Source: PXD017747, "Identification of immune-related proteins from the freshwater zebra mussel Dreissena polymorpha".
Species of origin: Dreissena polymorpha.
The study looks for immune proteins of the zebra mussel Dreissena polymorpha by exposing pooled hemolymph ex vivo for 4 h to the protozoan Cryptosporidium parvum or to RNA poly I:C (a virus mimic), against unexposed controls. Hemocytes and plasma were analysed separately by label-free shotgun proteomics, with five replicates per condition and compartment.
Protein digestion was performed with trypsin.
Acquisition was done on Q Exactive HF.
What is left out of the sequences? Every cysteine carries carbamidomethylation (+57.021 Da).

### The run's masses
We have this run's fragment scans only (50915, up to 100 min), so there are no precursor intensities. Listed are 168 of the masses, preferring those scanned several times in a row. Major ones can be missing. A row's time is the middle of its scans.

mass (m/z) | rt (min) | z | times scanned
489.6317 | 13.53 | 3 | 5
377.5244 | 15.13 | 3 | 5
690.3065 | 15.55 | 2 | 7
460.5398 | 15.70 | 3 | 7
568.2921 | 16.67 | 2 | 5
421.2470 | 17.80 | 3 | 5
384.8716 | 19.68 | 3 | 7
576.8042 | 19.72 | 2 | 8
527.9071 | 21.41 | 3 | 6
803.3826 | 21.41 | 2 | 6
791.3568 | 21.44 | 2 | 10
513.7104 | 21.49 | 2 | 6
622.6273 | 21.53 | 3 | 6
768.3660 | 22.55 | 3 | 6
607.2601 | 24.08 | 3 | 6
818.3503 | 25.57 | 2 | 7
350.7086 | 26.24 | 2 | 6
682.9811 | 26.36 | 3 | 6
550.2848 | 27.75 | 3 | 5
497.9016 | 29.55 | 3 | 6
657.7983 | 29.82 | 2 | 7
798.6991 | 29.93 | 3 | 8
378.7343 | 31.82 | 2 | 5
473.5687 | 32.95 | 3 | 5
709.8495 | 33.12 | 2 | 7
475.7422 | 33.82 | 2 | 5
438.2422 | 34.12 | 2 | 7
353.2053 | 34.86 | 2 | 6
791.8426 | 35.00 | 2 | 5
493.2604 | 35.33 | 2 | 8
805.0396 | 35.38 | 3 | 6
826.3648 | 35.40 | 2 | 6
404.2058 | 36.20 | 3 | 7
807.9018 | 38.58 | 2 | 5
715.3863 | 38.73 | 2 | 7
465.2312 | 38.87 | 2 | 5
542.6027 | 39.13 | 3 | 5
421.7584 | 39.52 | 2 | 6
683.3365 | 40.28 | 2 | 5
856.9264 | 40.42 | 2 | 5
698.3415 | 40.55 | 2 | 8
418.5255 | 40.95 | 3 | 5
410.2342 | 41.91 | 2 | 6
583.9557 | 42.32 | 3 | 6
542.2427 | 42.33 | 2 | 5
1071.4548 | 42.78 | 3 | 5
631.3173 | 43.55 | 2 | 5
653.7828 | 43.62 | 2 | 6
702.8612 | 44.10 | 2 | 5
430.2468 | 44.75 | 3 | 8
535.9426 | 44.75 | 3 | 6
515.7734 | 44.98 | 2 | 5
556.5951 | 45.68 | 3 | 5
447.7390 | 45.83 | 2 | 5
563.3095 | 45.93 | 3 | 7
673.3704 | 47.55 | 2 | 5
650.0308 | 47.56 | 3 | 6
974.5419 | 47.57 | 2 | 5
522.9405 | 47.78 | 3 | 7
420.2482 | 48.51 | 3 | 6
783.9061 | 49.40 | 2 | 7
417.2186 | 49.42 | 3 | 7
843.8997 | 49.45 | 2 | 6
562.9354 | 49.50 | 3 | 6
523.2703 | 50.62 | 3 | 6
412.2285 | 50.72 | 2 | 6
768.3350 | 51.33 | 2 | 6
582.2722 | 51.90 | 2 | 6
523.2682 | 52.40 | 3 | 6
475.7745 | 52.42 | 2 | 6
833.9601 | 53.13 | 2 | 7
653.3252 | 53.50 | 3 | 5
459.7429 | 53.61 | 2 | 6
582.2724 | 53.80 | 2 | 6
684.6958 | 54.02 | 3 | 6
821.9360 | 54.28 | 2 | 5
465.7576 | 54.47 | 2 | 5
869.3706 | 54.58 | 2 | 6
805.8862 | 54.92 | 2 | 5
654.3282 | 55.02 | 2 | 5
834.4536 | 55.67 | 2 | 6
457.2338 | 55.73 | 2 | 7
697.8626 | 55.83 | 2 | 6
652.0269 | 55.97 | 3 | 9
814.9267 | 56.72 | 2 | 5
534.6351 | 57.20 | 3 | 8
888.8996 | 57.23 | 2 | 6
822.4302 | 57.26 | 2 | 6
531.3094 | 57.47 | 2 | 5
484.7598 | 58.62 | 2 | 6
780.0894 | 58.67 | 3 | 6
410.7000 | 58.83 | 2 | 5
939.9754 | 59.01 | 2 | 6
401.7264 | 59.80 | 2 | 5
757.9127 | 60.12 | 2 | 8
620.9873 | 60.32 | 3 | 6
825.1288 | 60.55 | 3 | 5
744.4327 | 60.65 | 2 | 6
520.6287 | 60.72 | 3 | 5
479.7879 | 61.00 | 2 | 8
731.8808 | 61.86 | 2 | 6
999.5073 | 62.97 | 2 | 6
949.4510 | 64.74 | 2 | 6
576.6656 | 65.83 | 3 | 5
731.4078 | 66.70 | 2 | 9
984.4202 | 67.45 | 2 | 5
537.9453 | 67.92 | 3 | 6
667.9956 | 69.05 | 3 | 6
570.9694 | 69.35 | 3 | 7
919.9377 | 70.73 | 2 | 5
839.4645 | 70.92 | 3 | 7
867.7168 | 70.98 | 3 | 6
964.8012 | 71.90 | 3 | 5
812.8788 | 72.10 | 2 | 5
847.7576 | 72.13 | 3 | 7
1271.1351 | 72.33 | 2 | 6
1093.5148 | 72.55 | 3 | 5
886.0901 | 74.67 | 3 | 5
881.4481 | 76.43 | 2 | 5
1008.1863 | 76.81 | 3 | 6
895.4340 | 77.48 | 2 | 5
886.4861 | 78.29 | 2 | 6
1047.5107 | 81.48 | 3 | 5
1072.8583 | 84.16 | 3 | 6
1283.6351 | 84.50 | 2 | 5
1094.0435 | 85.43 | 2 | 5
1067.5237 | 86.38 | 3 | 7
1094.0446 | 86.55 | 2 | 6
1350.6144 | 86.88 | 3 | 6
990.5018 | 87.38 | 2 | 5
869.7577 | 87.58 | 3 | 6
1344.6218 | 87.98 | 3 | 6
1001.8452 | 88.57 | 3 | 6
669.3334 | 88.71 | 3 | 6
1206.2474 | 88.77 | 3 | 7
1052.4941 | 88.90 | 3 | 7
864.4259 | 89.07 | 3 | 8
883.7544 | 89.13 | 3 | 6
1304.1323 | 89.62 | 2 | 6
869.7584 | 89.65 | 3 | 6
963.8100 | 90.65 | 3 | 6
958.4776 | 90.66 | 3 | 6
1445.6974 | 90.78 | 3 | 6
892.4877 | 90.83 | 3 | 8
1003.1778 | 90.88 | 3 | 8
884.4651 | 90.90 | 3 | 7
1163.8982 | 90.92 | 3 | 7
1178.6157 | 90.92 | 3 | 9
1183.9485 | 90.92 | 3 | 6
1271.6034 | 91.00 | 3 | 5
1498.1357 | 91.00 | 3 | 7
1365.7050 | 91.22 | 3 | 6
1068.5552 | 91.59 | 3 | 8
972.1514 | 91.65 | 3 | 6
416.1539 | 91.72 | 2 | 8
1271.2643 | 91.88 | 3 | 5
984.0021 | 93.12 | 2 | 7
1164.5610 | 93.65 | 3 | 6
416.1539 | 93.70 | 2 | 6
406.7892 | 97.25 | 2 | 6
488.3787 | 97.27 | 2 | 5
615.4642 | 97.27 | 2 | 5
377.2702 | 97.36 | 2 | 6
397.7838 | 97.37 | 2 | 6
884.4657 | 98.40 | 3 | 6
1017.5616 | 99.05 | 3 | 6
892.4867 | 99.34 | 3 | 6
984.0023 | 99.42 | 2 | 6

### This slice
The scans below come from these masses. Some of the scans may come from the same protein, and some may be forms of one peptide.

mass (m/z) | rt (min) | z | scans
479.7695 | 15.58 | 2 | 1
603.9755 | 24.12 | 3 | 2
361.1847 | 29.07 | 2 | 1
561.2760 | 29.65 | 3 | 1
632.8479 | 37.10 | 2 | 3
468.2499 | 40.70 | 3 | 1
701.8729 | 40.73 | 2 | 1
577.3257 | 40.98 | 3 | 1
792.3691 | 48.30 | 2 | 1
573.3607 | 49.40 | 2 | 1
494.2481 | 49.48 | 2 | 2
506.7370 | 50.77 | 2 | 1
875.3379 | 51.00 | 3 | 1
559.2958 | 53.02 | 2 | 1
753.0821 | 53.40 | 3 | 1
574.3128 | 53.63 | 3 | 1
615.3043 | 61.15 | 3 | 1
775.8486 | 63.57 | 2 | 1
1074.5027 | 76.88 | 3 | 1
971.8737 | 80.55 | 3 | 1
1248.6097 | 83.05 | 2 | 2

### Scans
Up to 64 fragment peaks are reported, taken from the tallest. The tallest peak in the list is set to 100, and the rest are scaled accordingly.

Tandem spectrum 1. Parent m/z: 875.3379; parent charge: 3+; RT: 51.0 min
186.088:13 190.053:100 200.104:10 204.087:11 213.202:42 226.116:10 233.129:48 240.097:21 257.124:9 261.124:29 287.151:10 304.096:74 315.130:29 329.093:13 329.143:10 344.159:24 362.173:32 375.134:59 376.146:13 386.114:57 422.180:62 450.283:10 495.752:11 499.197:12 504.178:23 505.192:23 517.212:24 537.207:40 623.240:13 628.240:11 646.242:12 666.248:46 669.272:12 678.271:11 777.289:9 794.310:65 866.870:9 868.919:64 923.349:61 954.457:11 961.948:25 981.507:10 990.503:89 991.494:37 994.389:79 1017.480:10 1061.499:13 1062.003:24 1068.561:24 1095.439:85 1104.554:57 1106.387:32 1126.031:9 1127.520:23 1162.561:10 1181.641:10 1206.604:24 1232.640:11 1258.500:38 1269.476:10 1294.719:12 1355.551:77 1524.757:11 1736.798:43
Sequence: ECGGLESEEDYPYTAEQEDSCR
Match probability: 99%
From: Cathepsin L (DPMN_046119, A0A9D4D7B4)
Annotation: 329.093 b3-H2O; 329.143 AEQ internal; 344.159 PYT-H2O internal; 362.173 PYT internal; 376.146 DYP internal; 386.114 b4-H2O; 422.180 y3; 499.197 b5-H2O; 505.192 EDYP internal; 517.212 b5; 537.207 y4; 628.240 b6-H2O; 646.242 b6; 666.248 y5; 669.272 y11-H2O(2+); 678.271 y11(2+); 777.289 y6-NH3; 794.310 y6; 923.349 y7; 994.389 y8; 1095.439 y9; 1106.387 b10; 1258.500 y10; 1355.551 y11

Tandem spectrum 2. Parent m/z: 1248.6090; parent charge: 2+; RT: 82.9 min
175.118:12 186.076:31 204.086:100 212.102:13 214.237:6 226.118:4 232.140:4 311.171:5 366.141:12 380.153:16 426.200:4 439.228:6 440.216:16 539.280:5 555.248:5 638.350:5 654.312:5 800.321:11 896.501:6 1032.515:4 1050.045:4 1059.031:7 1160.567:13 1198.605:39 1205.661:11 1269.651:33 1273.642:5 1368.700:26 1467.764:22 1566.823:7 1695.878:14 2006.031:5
Sequence: DCVDPNVEVVVAPSAIYLDYTR with an M+1 precursor
Match probability: 90%
From: Triosephosphate isomerase (DPMN_130330, A0A9D4H4Y6)
Annotation: 175.118 y1; 311.171 PNV internal; 439.228 y3; 539.280 PNVEV internal; 638.350 PNVEVV internal; 800.321 b7; 1198.605 y10; 1269.651 y11; 1368.700 y12; 1467.764 y13; 1566.823 y14; 1695.878 y15; 2006.031 y18

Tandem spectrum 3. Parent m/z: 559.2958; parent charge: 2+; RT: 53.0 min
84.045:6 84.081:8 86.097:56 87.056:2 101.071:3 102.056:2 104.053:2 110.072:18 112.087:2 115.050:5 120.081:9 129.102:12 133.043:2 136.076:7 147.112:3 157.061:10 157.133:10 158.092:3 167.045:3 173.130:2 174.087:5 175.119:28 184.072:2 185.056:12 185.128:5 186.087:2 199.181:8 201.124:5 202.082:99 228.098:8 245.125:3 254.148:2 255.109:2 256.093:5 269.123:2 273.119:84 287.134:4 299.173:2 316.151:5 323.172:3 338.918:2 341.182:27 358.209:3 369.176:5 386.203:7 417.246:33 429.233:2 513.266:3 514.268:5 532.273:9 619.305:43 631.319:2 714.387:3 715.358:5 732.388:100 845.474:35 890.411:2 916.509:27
Sequence: SNAILSDIER
Match probability: 99%
From: Fibrinogen C-terminal domain-containing protein (DPMN_165562, A0A9D4EXU6)
Annotation: 84.045 immonium E-H2O; 86.097 immonium L/I; 87.056 immonium N; 102.056 immonium E; 112.087 immonium R-NH3; 157.133 AI-CO internal; 158.092 y1-NH3; 173.130 LS-CO internal; 174.087 a2; 175.119 y1; 184.072 b2-H2O; 185.056 b2-NH3; 185.128 AI internal; 186.087 NA internal; 201.124 LS internal; 202.082 b2; 245.125 a3; 255.109 b3-H2O; 256.093 b3-NH3; 273.119 b3; 287.134 y2-NH3; 299.173 NAI internal; 316.151 LSD internal; 358.209 a4; 369.176 b4-NH3; 386.203 b4; 417.246 y3; 429.233 ILSD internal; 532.273 y4; 619.305 y5; 715.358 y6-NH3; 732.388 y6; 845.474 y7; 916.509 y8

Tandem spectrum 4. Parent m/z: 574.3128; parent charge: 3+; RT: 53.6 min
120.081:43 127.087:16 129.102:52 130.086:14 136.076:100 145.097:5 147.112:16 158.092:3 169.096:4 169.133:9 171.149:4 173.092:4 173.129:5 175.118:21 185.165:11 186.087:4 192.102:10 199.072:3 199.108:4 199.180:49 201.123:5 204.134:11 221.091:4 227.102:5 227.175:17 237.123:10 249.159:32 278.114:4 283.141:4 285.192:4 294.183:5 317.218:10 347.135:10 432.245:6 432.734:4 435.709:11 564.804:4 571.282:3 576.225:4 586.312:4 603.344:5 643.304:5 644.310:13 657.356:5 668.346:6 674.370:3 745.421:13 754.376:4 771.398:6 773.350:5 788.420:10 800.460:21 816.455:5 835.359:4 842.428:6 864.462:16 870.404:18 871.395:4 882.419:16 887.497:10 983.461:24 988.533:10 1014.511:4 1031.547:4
Sequence: IIYGGSVTAANAK(carb)DLGK
Match probability: 90%
From: Triosephosphate isomerase (DPMN_130330, A0A9D4H4Y6)
Annotation: 129.102 y1-H2O; 130.086 y1-NH3; 136.076 immonium Y; 147.112 y1; 199.180 a2; 204.134 y2; 227.175 b2; 278.114 YGG internal; 317.218 y3; 432.245 y4; 586.312 y5-NH3; 603.344 y5; 657.356 y6-NH3; 771.398 y7-NH3; 788.420 y7; 842.428 y8-NH3; 1014.511 y10-NH3; 1031.547 y10

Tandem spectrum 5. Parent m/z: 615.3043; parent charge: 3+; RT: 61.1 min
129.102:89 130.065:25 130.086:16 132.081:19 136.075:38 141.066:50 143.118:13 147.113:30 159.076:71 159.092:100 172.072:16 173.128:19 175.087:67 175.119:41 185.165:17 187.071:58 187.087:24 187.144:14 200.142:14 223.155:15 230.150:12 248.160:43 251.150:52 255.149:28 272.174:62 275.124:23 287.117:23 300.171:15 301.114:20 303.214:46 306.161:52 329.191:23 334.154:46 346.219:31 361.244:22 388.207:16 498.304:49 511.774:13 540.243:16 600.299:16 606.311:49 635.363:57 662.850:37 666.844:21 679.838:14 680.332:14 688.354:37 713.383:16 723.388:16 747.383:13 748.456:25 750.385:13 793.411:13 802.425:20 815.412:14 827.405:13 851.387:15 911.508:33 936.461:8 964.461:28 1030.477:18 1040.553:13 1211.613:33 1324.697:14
Sequence: GEFWLGNEYIHHLTK
Match probability: 90%
From: Fibrinogen C-terminal domain-containing protein (DPMN_165562, A0A9D4EXU6)
Annotation: 129.102 y1-H2O; 130.086 y1-NH3; 136.075 immonium Y; 147.113 y1; 159.076 a2; 159.092 immonium W; 187.071 b2; 230.150 y2-H2O; 248.160 y2; 301.114 GNE internal; 361.244 y3; 388.207 IHH internal; 498.304 y4; 511.774 y8-H2O(2+); 606.311 y10(2+); 635.363 y5; 662.850 y11(2+); 747.383 y12-NH3(2+); 911.508 y7; 1040.553 y8; 1211.613 y10; 1324.697 y11

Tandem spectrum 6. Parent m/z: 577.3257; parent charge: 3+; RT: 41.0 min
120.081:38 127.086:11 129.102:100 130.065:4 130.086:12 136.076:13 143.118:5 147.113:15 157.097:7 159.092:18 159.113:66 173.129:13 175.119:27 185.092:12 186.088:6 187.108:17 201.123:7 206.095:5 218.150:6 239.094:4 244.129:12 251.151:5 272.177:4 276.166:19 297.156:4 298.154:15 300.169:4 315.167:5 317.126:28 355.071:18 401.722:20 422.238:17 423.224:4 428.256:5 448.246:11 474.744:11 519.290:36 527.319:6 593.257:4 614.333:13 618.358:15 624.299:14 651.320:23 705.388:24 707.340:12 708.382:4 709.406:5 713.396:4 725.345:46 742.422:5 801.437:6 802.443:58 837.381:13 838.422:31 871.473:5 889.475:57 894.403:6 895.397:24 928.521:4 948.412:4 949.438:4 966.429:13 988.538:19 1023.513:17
Sequence: KWLADKVSPSVASSVR
Match probability: 99%
From: Triosephosphate isomerase (DPMN_130330, A0A9D4H4Y6)
Annotation: 159.092 immonium W; 175.119 y1; 298.154 b2-NH3; 315.167 ADK internal; 401.722 y8(2+); 448.246 y4; 519.290 y5; 614.333 b5; 618.358 y6; 705.388 y7; 708.382 y14(2+); 742.422 b6; 801.437 y15(2+); 802.443 y8; 871.473 y9-H2O; 889.475 y9; 928.521 b8; 988.538 y10
Likely also present: MGQITSDGFAK [z=2] - 147.113 y1; 218.150 y2; 317.126 b3; 422.238 y4; 624.299 y6; 725.345 y7; 1023.513 y10

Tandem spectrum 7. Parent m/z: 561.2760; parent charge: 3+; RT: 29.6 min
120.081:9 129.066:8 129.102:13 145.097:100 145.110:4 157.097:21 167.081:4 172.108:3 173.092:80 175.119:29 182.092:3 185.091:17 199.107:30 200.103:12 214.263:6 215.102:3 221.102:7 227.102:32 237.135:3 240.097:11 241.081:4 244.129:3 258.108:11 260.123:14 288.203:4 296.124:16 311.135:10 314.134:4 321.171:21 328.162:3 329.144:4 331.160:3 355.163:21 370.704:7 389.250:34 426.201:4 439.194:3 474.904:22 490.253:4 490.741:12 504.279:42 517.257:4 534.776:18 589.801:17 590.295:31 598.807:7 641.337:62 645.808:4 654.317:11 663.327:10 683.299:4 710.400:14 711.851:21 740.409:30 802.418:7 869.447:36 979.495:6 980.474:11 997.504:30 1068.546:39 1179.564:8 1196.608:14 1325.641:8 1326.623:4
Sequence: TASPEQAQEVHDTLR
Match probability: 99%
From: Triosephosphate isomerase (DPMN_130330, A0A9D4H4Y6)
Annotation: 145.097 a2; 157.097 SP-CO internal; 167.081 SP-H2O internal; 172.108 QA-CO internal; 173.092 b2; 175.119 y1; 185.091 SP internal; 199.107 PE-CO internal; 200.103 QA internal; 227.102 PE internal; 237.135 VH internal; 240.097 EQ-H2O internal; 244.129 y4-NH3(2+); 258.108 EQ internal; 260.123 b3; 288.203 y2; 296.124 SPE-H2O internal; 311.135 EQA-H2O internal; 314.134 SPE internal; 321.171 y5(2+); 328.162 QAQ internal; 329.144 EQA internal; 355.163 PEQ internal; 370.704 y6(2+); 389.250 y3; 426.201 PEQA internal; 474.904 y12(3+); 490.253 y8-H2O(2+); 490.741 y8-NH3(2+); 504.279 y4; 534.776 y9(2+); 589.801 y10-H2O(2+); 590.295 y10-NH3(2+); 598.807 y10(2+); 641.337 y5; 654.317 y11-H2O(2+); 663.327 y11(2+); 683.299 PEQAQE internal; 711.851 y12(2+); 740.409 y6; 869.447 y7; 979.495 y8-H2O; 980.474 y8-NH3; 997.504 y8; 1068.546 y9; 1179.564 y10-NH3; 1196.608 y10; 1325.641 y11

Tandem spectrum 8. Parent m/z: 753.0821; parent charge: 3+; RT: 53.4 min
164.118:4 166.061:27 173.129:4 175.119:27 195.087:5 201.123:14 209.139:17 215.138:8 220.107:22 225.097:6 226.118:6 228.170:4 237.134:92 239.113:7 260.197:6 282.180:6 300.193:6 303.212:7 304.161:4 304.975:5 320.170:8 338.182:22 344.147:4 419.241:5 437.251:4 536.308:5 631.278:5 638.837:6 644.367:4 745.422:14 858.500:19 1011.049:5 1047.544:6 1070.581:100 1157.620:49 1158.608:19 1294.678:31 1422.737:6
Sequence: VHTVVISVQHSPDITVEQLR
Match probability: 99%
From: S-adenosylmethionine synthase (DPMN_024154, A0A9D4RC16)
Annotation: 173.129 TV-CO internal; 175.119 y1; 201.123 TV internal; 209.139 a2; 215.138 IT internal; 225.097 HS internal; 237.134 b2; 239.113 HT internal; 282.180 TVV-H2O internal; 300.193 TVV internal; 320.170 b3-H2O; 338.182 b3; 419.241 b4-H2O; 437.251 b4; 638.837 y11-H2O(2+); 644.367 y5; 745.422 y6; 858.500 y7; 1011.049 y18(2+); 1070.581 y9; 1157.620 y10; 1294.678 y11; 1422.737 y12

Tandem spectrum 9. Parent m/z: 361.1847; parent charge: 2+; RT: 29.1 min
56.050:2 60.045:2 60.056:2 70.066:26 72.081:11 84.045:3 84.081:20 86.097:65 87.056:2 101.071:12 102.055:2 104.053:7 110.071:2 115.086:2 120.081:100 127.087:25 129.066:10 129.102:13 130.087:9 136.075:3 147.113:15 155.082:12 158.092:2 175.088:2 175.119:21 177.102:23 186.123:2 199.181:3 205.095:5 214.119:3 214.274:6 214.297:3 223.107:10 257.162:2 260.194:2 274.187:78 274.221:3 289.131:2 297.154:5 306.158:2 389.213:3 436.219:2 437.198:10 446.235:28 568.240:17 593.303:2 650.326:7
Sequence: AGFGDVR
Match probability: 99%
From: Fibrinogen C-terminal domain-containing protein (DPMN_165562, A0A9D4EXU6)
Annotation: 72.081 immonium V; 101.071 a2; 120.081 immonium F; 129.066 b2; 158.092 y1-NH3; 175.119 y1; 177.102 GF-CO internal; 205.095 GF internal; 257.162 y2-NH3; 274.187 y2; 297.154 y5(2+); 389.213 y3; 446.235 y4; 593.303 y5; 650.326 y6

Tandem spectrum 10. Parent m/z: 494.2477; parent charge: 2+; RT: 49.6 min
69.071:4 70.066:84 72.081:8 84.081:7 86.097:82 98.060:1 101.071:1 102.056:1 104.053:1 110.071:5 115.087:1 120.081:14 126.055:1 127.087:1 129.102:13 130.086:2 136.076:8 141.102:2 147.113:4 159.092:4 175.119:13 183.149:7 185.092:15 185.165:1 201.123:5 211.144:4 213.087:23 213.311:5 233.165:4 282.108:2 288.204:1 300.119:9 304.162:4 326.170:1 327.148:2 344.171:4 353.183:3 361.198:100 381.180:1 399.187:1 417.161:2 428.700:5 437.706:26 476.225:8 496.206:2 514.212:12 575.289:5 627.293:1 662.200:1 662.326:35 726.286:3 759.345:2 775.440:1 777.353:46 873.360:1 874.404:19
Sequence: IPDSVDWR
Match probability: 98%
From: Cathepsin L (DPMN_046119, A0A9D4D7B4)
Annotation: 70.066 immonium P; 72.081 immonium V; 86.097 immonium L/I; 159.092 immonium W; 175.119 y1; 183.149 a2; 185.092 PD-CO internal; 211.144 b2; 213.087 PD internal; 282.108 PDS-H2O internal; 300.119 PDS internal; 326.170 b3; 344.171 y2-NH3; 361.198 y2; 399.187 PDSV internal; 417.161 DSVD internal; 428.700 y7-H2O(2+); 437.706 y7(2+); 476.225 y3; 514.212 PDSVD internal; 575.289 y4; 627.293 b6; 662.326 y5; 759.345 y6-H2O; 777.353 y6; 874.404 y7

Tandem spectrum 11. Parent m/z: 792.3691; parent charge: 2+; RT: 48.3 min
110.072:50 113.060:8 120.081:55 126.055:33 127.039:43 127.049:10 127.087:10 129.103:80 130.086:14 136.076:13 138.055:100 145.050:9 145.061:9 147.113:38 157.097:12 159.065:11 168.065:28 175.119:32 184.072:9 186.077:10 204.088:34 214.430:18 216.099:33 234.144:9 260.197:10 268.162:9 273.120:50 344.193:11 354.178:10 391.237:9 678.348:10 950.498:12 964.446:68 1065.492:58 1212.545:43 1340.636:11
Sequence: VGSGAFTGDNSAEMIK
Match probability: 99%
From: Triosephosphate isomerase (DPMN_130330, A0A9D4H4Y6)
Annotation: 120.081 immonium F; 127.049 GS-H2O internal; 129.103 a2; 130.086 y1-NH3; 145.061 GS internal; 147.113 y1; 157.097 b2; 216.099 SGA internal; 260.197 y2; 273.120 NSA internal; 354.178 b5-H2O; 391.237 y3; 678.348 y6; 964.446 y9; 1065.492 y10; 1212.545 y11

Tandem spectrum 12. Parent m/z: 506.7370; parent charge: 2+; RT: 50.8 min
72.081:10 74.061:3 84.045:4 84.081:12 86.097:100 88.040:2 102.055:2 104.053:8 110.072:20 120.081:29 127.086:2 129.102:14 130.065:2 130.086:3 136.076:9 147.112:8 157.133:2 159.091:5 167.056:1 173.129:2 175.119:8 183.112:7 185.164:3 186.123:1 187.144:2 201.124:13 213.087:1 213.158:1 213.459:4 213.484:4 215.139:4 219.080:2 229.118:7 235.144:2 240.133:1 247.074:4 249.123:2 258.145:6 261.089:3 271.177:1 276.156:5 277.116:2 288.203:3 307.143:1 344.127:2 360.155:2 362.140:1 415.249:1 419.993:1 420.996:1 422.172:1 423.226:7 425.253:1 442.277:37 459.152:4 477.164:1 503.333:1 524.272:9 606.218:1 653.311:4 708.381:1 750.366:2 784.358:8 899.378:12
Sequence: IDMETFEK
Match probability: 99%
From: Fibrinogen C-terminal domain-containing protein (DPMN_165562, A0A9D4EXU6)
Annotation: 74.061 immonium T; 84.045 immonium E-H2O; 84.081 immonium K-NH3; 86.097 immonium L/I; 88.040 immonium D; 102.055 immonium E; 104.053 immonium M; 120.081 immonium F; 129.102 y1-H2O; 130.086 y1-NH3; 147.112 y1; 201.124 a2; 219.080 DM-CO internal; 229.118 b2; 247.074 DM internal; 249.123 TF internal; 258.145 y2-H2O; 261.089 ME internal; 276.156 y2; 277.116 FE internal; 344.127 MET-H2O internal; 360.155 b3; 362.140 MET internal; 423.226 y3; 477.164 DMET internal; 524.272 y4; 653.311 y5; 784.358 y6; 899.378 y7

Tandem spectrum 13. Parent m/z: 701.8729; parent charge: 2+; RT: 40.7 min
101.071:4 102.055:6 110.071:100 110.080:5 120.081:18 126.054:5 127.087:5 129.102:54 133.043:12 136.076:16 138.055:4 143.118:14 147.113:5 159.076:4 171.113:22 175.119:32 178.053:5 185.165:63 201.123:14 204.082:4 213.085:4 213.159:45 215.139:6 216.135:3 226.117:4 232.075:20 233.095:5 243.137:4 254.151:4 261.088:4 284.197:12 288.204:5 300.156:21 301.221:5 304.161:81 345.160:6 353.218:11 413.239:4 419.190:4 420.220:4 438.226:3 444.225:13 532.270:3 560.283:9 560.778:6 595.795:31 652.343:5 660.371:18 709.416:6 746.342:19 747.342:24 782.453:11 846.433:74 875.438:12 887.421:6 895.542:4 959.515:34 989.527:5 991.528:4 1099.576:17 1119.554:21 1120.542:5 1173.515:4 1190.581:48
Sequence: VIACIGEKLDER
Match probability: 99%
From: Triosephosphate isomerase (DPMN_130330, A0A9D4H4Y6)
Annotation: 102.055 immonium E; 133.043 immonium C(cam); 175.119 y1; 185.165 a2; 204.082 AC-CO internal; 213.159 b2; 232.075 AC internal; 284.197 b3; 304.161 y2; 345.160 IAC internal; 419.190 y3; 444.225 b4; 532.270 y4; 560.283 y9(2+); 595.795 y10(2+); 652.343 y11(2+); 660.371 y5; 846.433 y7; 959.515 y8; 1099.576 b10; 1119.554 y9; 1190.581 y10
Likely also present: GIELLKPNDTSGR [z=2] - 171.113 b2; 300.156 b3; 413.239 b4; 420.220 y4; 746.342 y7

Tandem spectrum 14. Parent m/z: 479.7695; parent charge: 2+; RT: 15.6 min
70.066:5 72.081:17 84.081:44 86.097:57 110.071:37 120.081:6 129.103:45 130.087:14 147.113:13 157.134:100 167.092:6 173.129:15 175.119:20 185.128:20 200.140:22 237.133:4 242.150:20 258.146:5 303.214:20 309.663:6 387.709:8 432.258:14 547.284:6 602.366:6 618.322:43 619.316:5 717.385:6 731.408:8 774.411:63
Sequence: AIGVADEKR
Match probability: 99%
From: Cytosolic fatty-acid binding proteins domain-containing protein (DPMN_011592, A0A9D4N4D6)
Annotation: 72.081 immonium V; 84.081 immonium K-NH3; 86.097 immonium L/I; 157.134 a2; 175.119 y1; 185.128 b2; 242.150 b3; 258.146 EK internal; 303.214 y2; 309.663 y5(2+); 387.709 y7(2+); 432.258 y3; 547.284 y4; 618.322 y5; 717.385 y6; 774.411 y7

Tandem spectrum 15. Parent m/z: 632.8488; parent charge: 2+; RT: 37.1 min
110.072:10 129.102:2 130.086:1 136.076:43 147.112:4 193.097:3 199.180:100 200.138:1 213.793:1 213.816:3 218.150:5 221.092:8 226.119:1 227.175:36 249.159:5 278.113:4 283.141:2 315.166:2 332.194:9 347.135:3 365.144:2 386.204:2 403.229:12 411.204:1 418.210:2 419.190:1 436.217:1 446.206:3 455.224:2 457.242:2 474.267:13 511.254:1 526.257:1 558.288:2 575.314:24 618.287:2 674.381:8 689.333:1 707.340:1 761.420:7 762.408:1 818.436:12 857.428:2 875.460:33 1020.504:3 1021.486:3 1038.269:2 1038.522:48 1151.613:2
Relative to scan 4, this peptide measures about 456.23 Da lighter. Recurring here: scan 4's b2 and y1. Shifted by that mass: scan 4's y7 to 332.194 (y3 here), y10 to 575.314 (y6 here).
Sequence: IIYGGSVTAANAK
Match probability: 99%
From: Triosephosphate isomerase (DPMN_130330, A0A9D4H4Y6)
Annotation: 129.102 y1-H2O; 130.086 y1-NH3; 136.076 immonium Y; 147.112 y1; 193.097 YG-CO internal; 199.180 a2; 200.138 y2-H2O; 218.150 y2; 221.092 YG internal; 227.175 b2; 278.113 YGG internal; 315.166 y3-NH3; 332.194 y3; 365.144 YGGS internal; 386.204 y4-NH3; 403.229 y4; 457.242 y5-NH3; 474.267 y5; 511.254 y11-NH3(2+); 558.288 y6-NH3; 575.314 y6; 674.381 y7; 761.420 y8; 818.436 y9; 875.460 y10; 1020.504 y11-H2O; 1021.486 y11-NH3; 1038.522 y11; 1151.613 y12

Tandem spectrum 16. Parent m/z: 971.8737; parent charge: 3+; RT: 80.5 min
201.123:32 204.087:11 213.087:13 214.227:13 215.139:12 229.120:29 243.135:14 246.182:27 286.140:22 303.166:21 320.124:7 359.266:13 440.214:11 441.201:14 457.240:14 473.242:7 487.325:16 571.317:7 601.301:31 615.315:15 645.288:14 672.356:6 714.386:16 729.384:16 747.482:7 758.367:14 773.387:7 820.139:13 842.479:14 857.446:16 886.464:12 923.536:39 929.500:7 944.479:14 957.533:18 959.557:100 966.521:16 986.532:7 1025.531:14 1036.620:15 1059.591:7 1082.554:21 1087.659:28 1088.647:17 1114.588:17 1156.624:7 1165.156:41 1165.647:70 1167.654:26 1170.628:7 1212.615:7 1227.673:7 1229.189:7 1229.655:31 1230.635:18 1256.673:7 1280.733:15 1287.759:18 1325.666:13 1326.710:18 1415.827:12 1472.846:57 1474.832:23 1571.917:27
Sequence: DLGK(carb)KPDIDGFLVGGASLKPDFIQIVK
Match probability: 90%
From: Triosephosphate isomerase (DPMN_130330, A0A9D4H4Y6)
Annotation: 201.123 a2; 213.087 PD internal; 229.120 b2; 246.182 y2; 286.140 b3; 320.124 DGF internal; 359.266 y3; 440.214 b4-NH3; 441.201 PDID internal; 457.240 b4; 473.242 PDFI internal; 487.325 y4; 601.301 PDFIQ internal; 615.315 b11(2+); 645.288 PDIDGF internal; 714.386 PDFIQI internal; 747.482 y6; 857.446 b17(2+); 959.557 y8; 1025.531 b9; 1082.554 b10; 1087.659 y9; 1156.624 y22-NH3(2+); 1165.156 y22(2+); 1229.189 y23(2+); 1287.759 y11; 1325.666 b12-NH3; 1415.827 y13; 1472.846 y14; 1571.917 y15

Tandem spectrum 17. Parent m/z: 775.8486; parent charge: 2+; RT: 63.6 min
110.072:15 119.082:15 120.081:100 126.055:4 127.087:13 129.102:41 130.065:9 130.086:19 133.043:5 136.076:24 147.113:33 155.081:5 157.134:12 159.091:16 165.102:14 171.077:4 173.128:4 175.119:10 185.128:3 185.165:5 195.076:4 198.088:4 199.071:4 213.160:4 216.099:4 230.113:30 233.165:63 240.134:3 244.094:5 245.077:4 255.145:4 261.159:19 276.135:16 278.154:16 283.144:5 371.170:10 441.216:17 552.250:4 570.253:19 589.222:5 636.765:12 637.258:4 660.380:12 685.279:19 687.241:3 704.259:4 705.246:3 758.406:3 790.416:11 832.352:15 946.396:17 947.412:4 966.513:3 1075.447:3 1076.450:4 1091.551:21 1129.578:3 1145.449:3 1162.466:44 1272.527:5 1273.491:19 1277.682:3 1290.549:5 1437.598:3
Sequence: IFQSENFDEYMK
Match probability: 99%
From: Cytosolic fatty-acid binding proteins domain-containing protein (DPMN_011592, A0A9D4N4D6)
Annotation: 120.081 immonium F; 129.102 y1-H2O; 130.086 y1-NH3; 136.076 immonium Y; 147.113 y1; 198.088 QS-H2O internal; 216.099 QS internal; 233.165 a2; 244.094 EN internal; 245.077 DE internal; 261.159 b2; 276.135 FQ internal; 278.154 y2; 441.216 y3; 552.250 y4-H2O; 570.253 y4; 636.765 y10-H2O(2+); 637.258 y10-NH3(2+); 685.279 y5; 832.352 y6; 946.396 y7; 1075.447 y8; 1076.450 y8 iso1; 1145.449 y9-NH3; 1162.466 y9; 1272.527 y10-H2O; 1273.491 y10-NH3; 1290.549 y10; 1437.598 y11

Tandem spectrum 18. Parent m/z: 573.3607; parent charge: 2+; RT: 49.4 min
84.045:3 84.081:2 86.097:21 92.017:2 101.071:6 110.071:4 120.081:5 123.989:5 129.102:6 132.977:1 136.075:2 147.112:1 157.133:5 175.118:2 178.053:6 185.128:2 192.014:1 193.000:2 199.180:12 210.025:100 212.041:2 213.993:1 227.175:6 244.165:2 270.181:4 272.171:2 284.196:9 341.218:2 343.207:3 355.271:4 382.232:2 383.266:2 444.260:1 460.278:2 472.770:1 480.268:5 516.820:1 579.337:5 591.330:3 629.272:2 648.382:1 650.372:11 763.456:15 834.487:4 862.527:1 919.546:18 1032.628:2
Sequence: unknown

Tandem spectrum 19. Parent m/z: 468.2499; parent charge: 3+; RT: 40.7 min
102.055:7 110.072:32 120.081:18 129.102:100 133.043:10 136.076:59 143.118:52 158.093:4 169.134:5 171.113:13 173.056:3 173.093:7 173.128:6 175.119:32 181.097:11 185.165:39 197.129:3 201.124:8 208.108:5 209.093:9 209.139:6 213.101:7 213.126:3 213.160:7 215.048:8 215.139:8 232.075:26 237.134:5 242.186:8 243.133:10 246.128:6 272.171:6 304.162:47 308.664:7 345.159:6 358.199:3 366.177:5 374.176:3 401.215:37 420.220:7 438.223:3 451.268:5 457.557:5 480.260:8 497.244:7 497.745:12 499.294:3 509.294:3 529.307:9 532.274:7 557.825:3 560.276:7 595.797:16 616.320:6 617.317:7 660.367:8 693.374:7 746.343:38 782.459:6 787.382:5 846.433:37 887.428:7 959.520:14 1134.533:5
The same neutral mass as scan 13, at another charge and at about the same time. Shared peaks include that scan's y1, y2, y4, y5, y7, y8, y9(2+) and y10(2+).
Sequence: VIACIGEKLDER
Match probability: 99%
From: Triosephosphate isomerase (DPMN_130330, A0A9D4H4Y6)
Annotation: 102.055 immonium E; 133.043 immonium C(cam); 158.093 y1-NH3; 175.119 y1; 185.165 a2; 213.160 b2; 304.162 y2; 345.159 IAC internal; 480.260 y8(2+); 532.274 y4; 560.276 y9(2+); 595.797 y10(2+); 660.367 y5; 846.433 y7; 959.520 y8

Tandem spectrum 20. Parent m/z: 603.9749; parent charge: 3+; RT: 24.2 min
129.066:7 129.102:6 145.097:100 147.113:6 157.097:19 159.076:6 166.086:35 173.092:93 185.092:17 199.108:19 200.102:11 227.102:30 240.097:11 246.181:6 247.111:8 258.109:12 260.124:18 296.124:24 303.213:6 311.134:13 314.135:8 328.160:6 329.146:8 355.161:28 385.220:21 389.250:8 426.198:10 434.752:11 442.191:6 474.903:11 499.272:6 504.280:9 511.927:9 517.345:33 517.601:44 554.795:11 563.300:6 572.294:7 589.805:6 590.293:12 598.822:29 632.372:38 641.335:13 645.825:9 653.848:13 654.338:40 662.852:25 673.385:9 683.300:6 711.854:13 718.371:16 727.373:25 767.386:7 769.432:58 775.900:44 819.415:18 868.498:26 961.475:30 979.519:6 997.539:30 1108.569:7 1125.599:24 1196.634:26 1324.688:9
Against scan 7, the neutral mass is about 128.10 Da heavier. The peaks in common include that scan's b2 and b3. Shifted by that mass, divided by the ion's charge: that scan's y1 to 303.213 (y2 here), y3 to 517.345 (y4 here), y4 to 632.372 (y5 here), y5 to 769.432 (y6 here), y5(2+) to 385.220 (y6(2+) here).
Sequence: TASPEQAQEVHDTLRK
Match probability: 99%
From: Triosephosphate isomerase (DPMN_130330, A0A9D4H4Y6)
Annotation: 129.102 y1-H2O; 145.097 a2; 147.113 y1; 157.097 SP-CO internal; 159.076 AS internal; 173.092 b2; 185.092 SP internal; 199.108 PE-CO internal; 200.102 QA internal; 227.102 PE internal; 240.097 EQ-H2O internal; 258.109 EQ internal; 260.124 b3; 296.124 SPE-H2O internal; 303.213 y2; 311.134 EQA-H2O internal; 314.135 SPE internal; 328.160 QAQ internal; 329.146 EQA internal; 355.161 PEQ internal; 385.220 y6(2+); 426.198 PEQA internal; 434.752 y7(2+); 442.191 SPEQ internal; 499.272 y8(2+); 517.345 y4; 517.601 y13(3+); 554.795 y9-NH3(2+); 563.300 y9(2+); 598.822 y10(2+); 632.372 y5; 653.848 y11-H2O(2+); 654.338 y11-NH3(2+); 662.852 y11(2+); 683.300 PEQAQE internal; 718.371 y12-H2O(2+); 727.373 y12(2+); 767.386 y13-NH3(2+); 769.432 y6; 775.900 y13(2+); 819.415 y14(2+); 868.498 y7; 997.539 y8; 1108.569 y9-NH3; 1125.599 y9; 1196.634 y10; 1324.688 y11

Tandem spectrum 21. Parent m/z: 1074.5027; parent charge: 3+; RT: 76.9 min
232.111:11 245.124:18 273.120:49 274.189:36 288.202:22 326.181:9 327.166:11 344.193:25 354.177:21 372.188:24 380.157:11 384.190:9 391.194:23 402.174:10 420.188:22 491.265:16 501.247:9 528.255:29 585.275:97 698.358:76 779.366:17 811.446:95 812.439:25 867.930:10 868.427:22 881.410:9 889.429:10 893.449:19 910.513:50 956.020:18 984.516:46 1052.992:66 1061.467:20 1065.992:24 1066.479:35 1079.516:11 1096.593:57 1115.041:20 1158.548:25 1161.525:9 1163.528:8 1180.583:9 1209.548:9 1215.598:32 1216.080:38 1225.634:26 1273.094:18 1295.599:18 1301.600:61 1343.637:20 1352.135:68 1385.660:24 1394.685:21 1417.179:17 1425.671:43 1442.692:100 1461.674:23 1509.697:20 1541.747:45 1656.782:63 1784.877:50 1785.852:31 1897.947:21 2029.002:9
Against scan 11, this peptide measures about 1637.76 Da heavier. Moved by the same mass: scan 11's y1 to 1784.877 (y15 here), y2 to 1897.947 (y16 here), y3 to 2029.002 (y17 here).
Sequence: VGSGAFTGDNSAEMIKDVGCEWVILGHSER
Match probability: 99%
From: Triosephosphate isomerase (DPMN_130330, A0A9D4H4Y6)
Annotation: 273.120 NSA internal; 344.193 a5; 354.177 b5-H2O; 372.188 b5; 391.194 y3; 501.247 b6-H2O; 528.255 y4; 585.275 y5; 698.358 y6; 811.446 y7; 881.410 b18-H2O(2+); 910.513 y8; 1079.516 y18(2+); 1096.593 y9; 1115.041 y19(2+); 1158.548 y20(2+); 1215.598 y21(2+); 1225.634 y10; 1273.094 y22(2+); 1301.600 y23(2+); 1343.637 y24-NH3(2+); 1352.135 y24(2+); 1385.660 y11; 1425.671 y25(2+); 1442.692 y12; 1541.747 y13; 1656.782 y14; 1784.877 y15; 1897.947 y16; 2029.002 y17

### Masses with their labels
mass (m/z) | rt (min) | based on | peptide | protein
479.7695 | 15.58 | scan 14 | AIGVADEKR | Cytosolic fatty-acid binding proteins domain-containing protein (A0A9D4N4D6)
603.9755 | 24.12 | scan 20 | TASPEQAQEVHDTLRK | Triosephosphate isomerase (A0A9D4H4Y6)
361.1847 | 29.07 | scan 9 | AGFGDVR | Fibrinogen C-terminal domain-containing protein (A0A9D4EXU6)
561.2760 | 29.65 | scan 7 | TASPEQAQEVHDTLR | Triosephosphate isomerase (A0A9D4H4Y6)
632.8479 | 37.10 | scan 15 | IIYGGSVTAANAK | Triosephosphate isomerase (A0A9D4H4Y6)
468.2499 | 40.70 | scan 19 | VIACIGEKLDER | Triosephosphate isomerase (A0A9D4H4Y6)
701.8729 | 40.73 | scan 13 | VIACIGEKLDER | Triosephosphate isomerase (A0A9D4H4Y6)
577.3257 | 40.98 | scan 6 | KWLADKVSPSVASSVR | Triosephosphate isomerase (A0A9D4H4Y6)
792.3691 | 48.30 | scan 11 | VGSGAFTGDNSAEMIK | Triosephosphate isomerase (A0A9D4H4Y6)
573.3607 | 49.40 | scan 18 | unknown | -
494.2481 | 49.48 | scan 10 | IPDSVDWR | Cathepsin L (A0A9D4D7B4)
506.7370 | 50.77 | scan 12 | IDMETFEK | Fibrinogen C-terminal domain-containing protein (A0A9D4EXU6)
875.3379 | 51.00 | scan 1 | ECGGLESEEDYPYTAEQEDSCR | Cathepsin L (A0A9D4D7B4)
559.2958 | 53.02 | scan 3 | SNAILSDIER | Fibrinogen C-terminal domain-containing protein (A0A9D4EXU6)
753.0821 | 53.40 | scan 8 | VHTVVISVQHSPDITVEQLR | S-adenosylmethionine synthase (A0A9D4RC16)
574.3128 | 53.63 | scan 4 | IIYGGSVTAANAK(carb)DLGK | Triosephosphate isomerase (A0A9D4H4Y6)
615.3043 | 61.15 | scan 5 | GEFWLGNEYIHHLTK | Fibrinogen C-terminal domain-containing protein (A0A9D4EXU6)
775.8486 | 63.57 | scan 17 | IFQSENFDEYMK | Cytosolic fatty-acid binding proteins domain-containing protein (A0A9D4N4D6)
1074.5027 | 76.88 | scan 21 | VGSGAFTGDNSAEMIKDVGCEWVILGHSER | Triosephosphate isomerase (A0A9D4H4Y6)
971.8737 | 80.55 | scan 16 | DLGK(carb)KPDIDGFLVGGASLKPDFIQIVK | Triosephosphate isomerase (A0A9D4H4Y6)
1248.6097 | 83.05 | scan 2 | DCVDPNVEVVVAPSAIYLDYTR with an M+1 precursor | Triosephosphate isomerase (A0A9D4H4Y6)

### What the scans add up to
- Scans 1 and 10: 2 peptides of Cathepsin L (DPMN_046119, A0A9D4D7B4). These scans cover residues 130-137 and 208-229 of its 280 residues.
- Scans 2, 4, 6, 7, 11, 13, 15, 16, 19, 20 and 21: 10 peptides of Triosephosphate isomerase (DPMN_130330, A0A9D4H4Y6). These scans cover residues 32-53, 70-99, 124-135 and 178-248 of its 251 residues.
- Scans 3, 5, 9 and 12: 4 peptides of Fibrinogen C-terminal domain-containing protein (DPMN_165562, A0A9D4EXU6). These scans cover residues 27-36, 259-280 and 288-295 of its 406 residues.
- Scans 14 and 17: 2 peptides of Cytosolic fatty-acid binding proteins domain-containing protein (DPMN_011592, A0A9D4N4D6). These scans cover residues 10-30 of its 136 residues.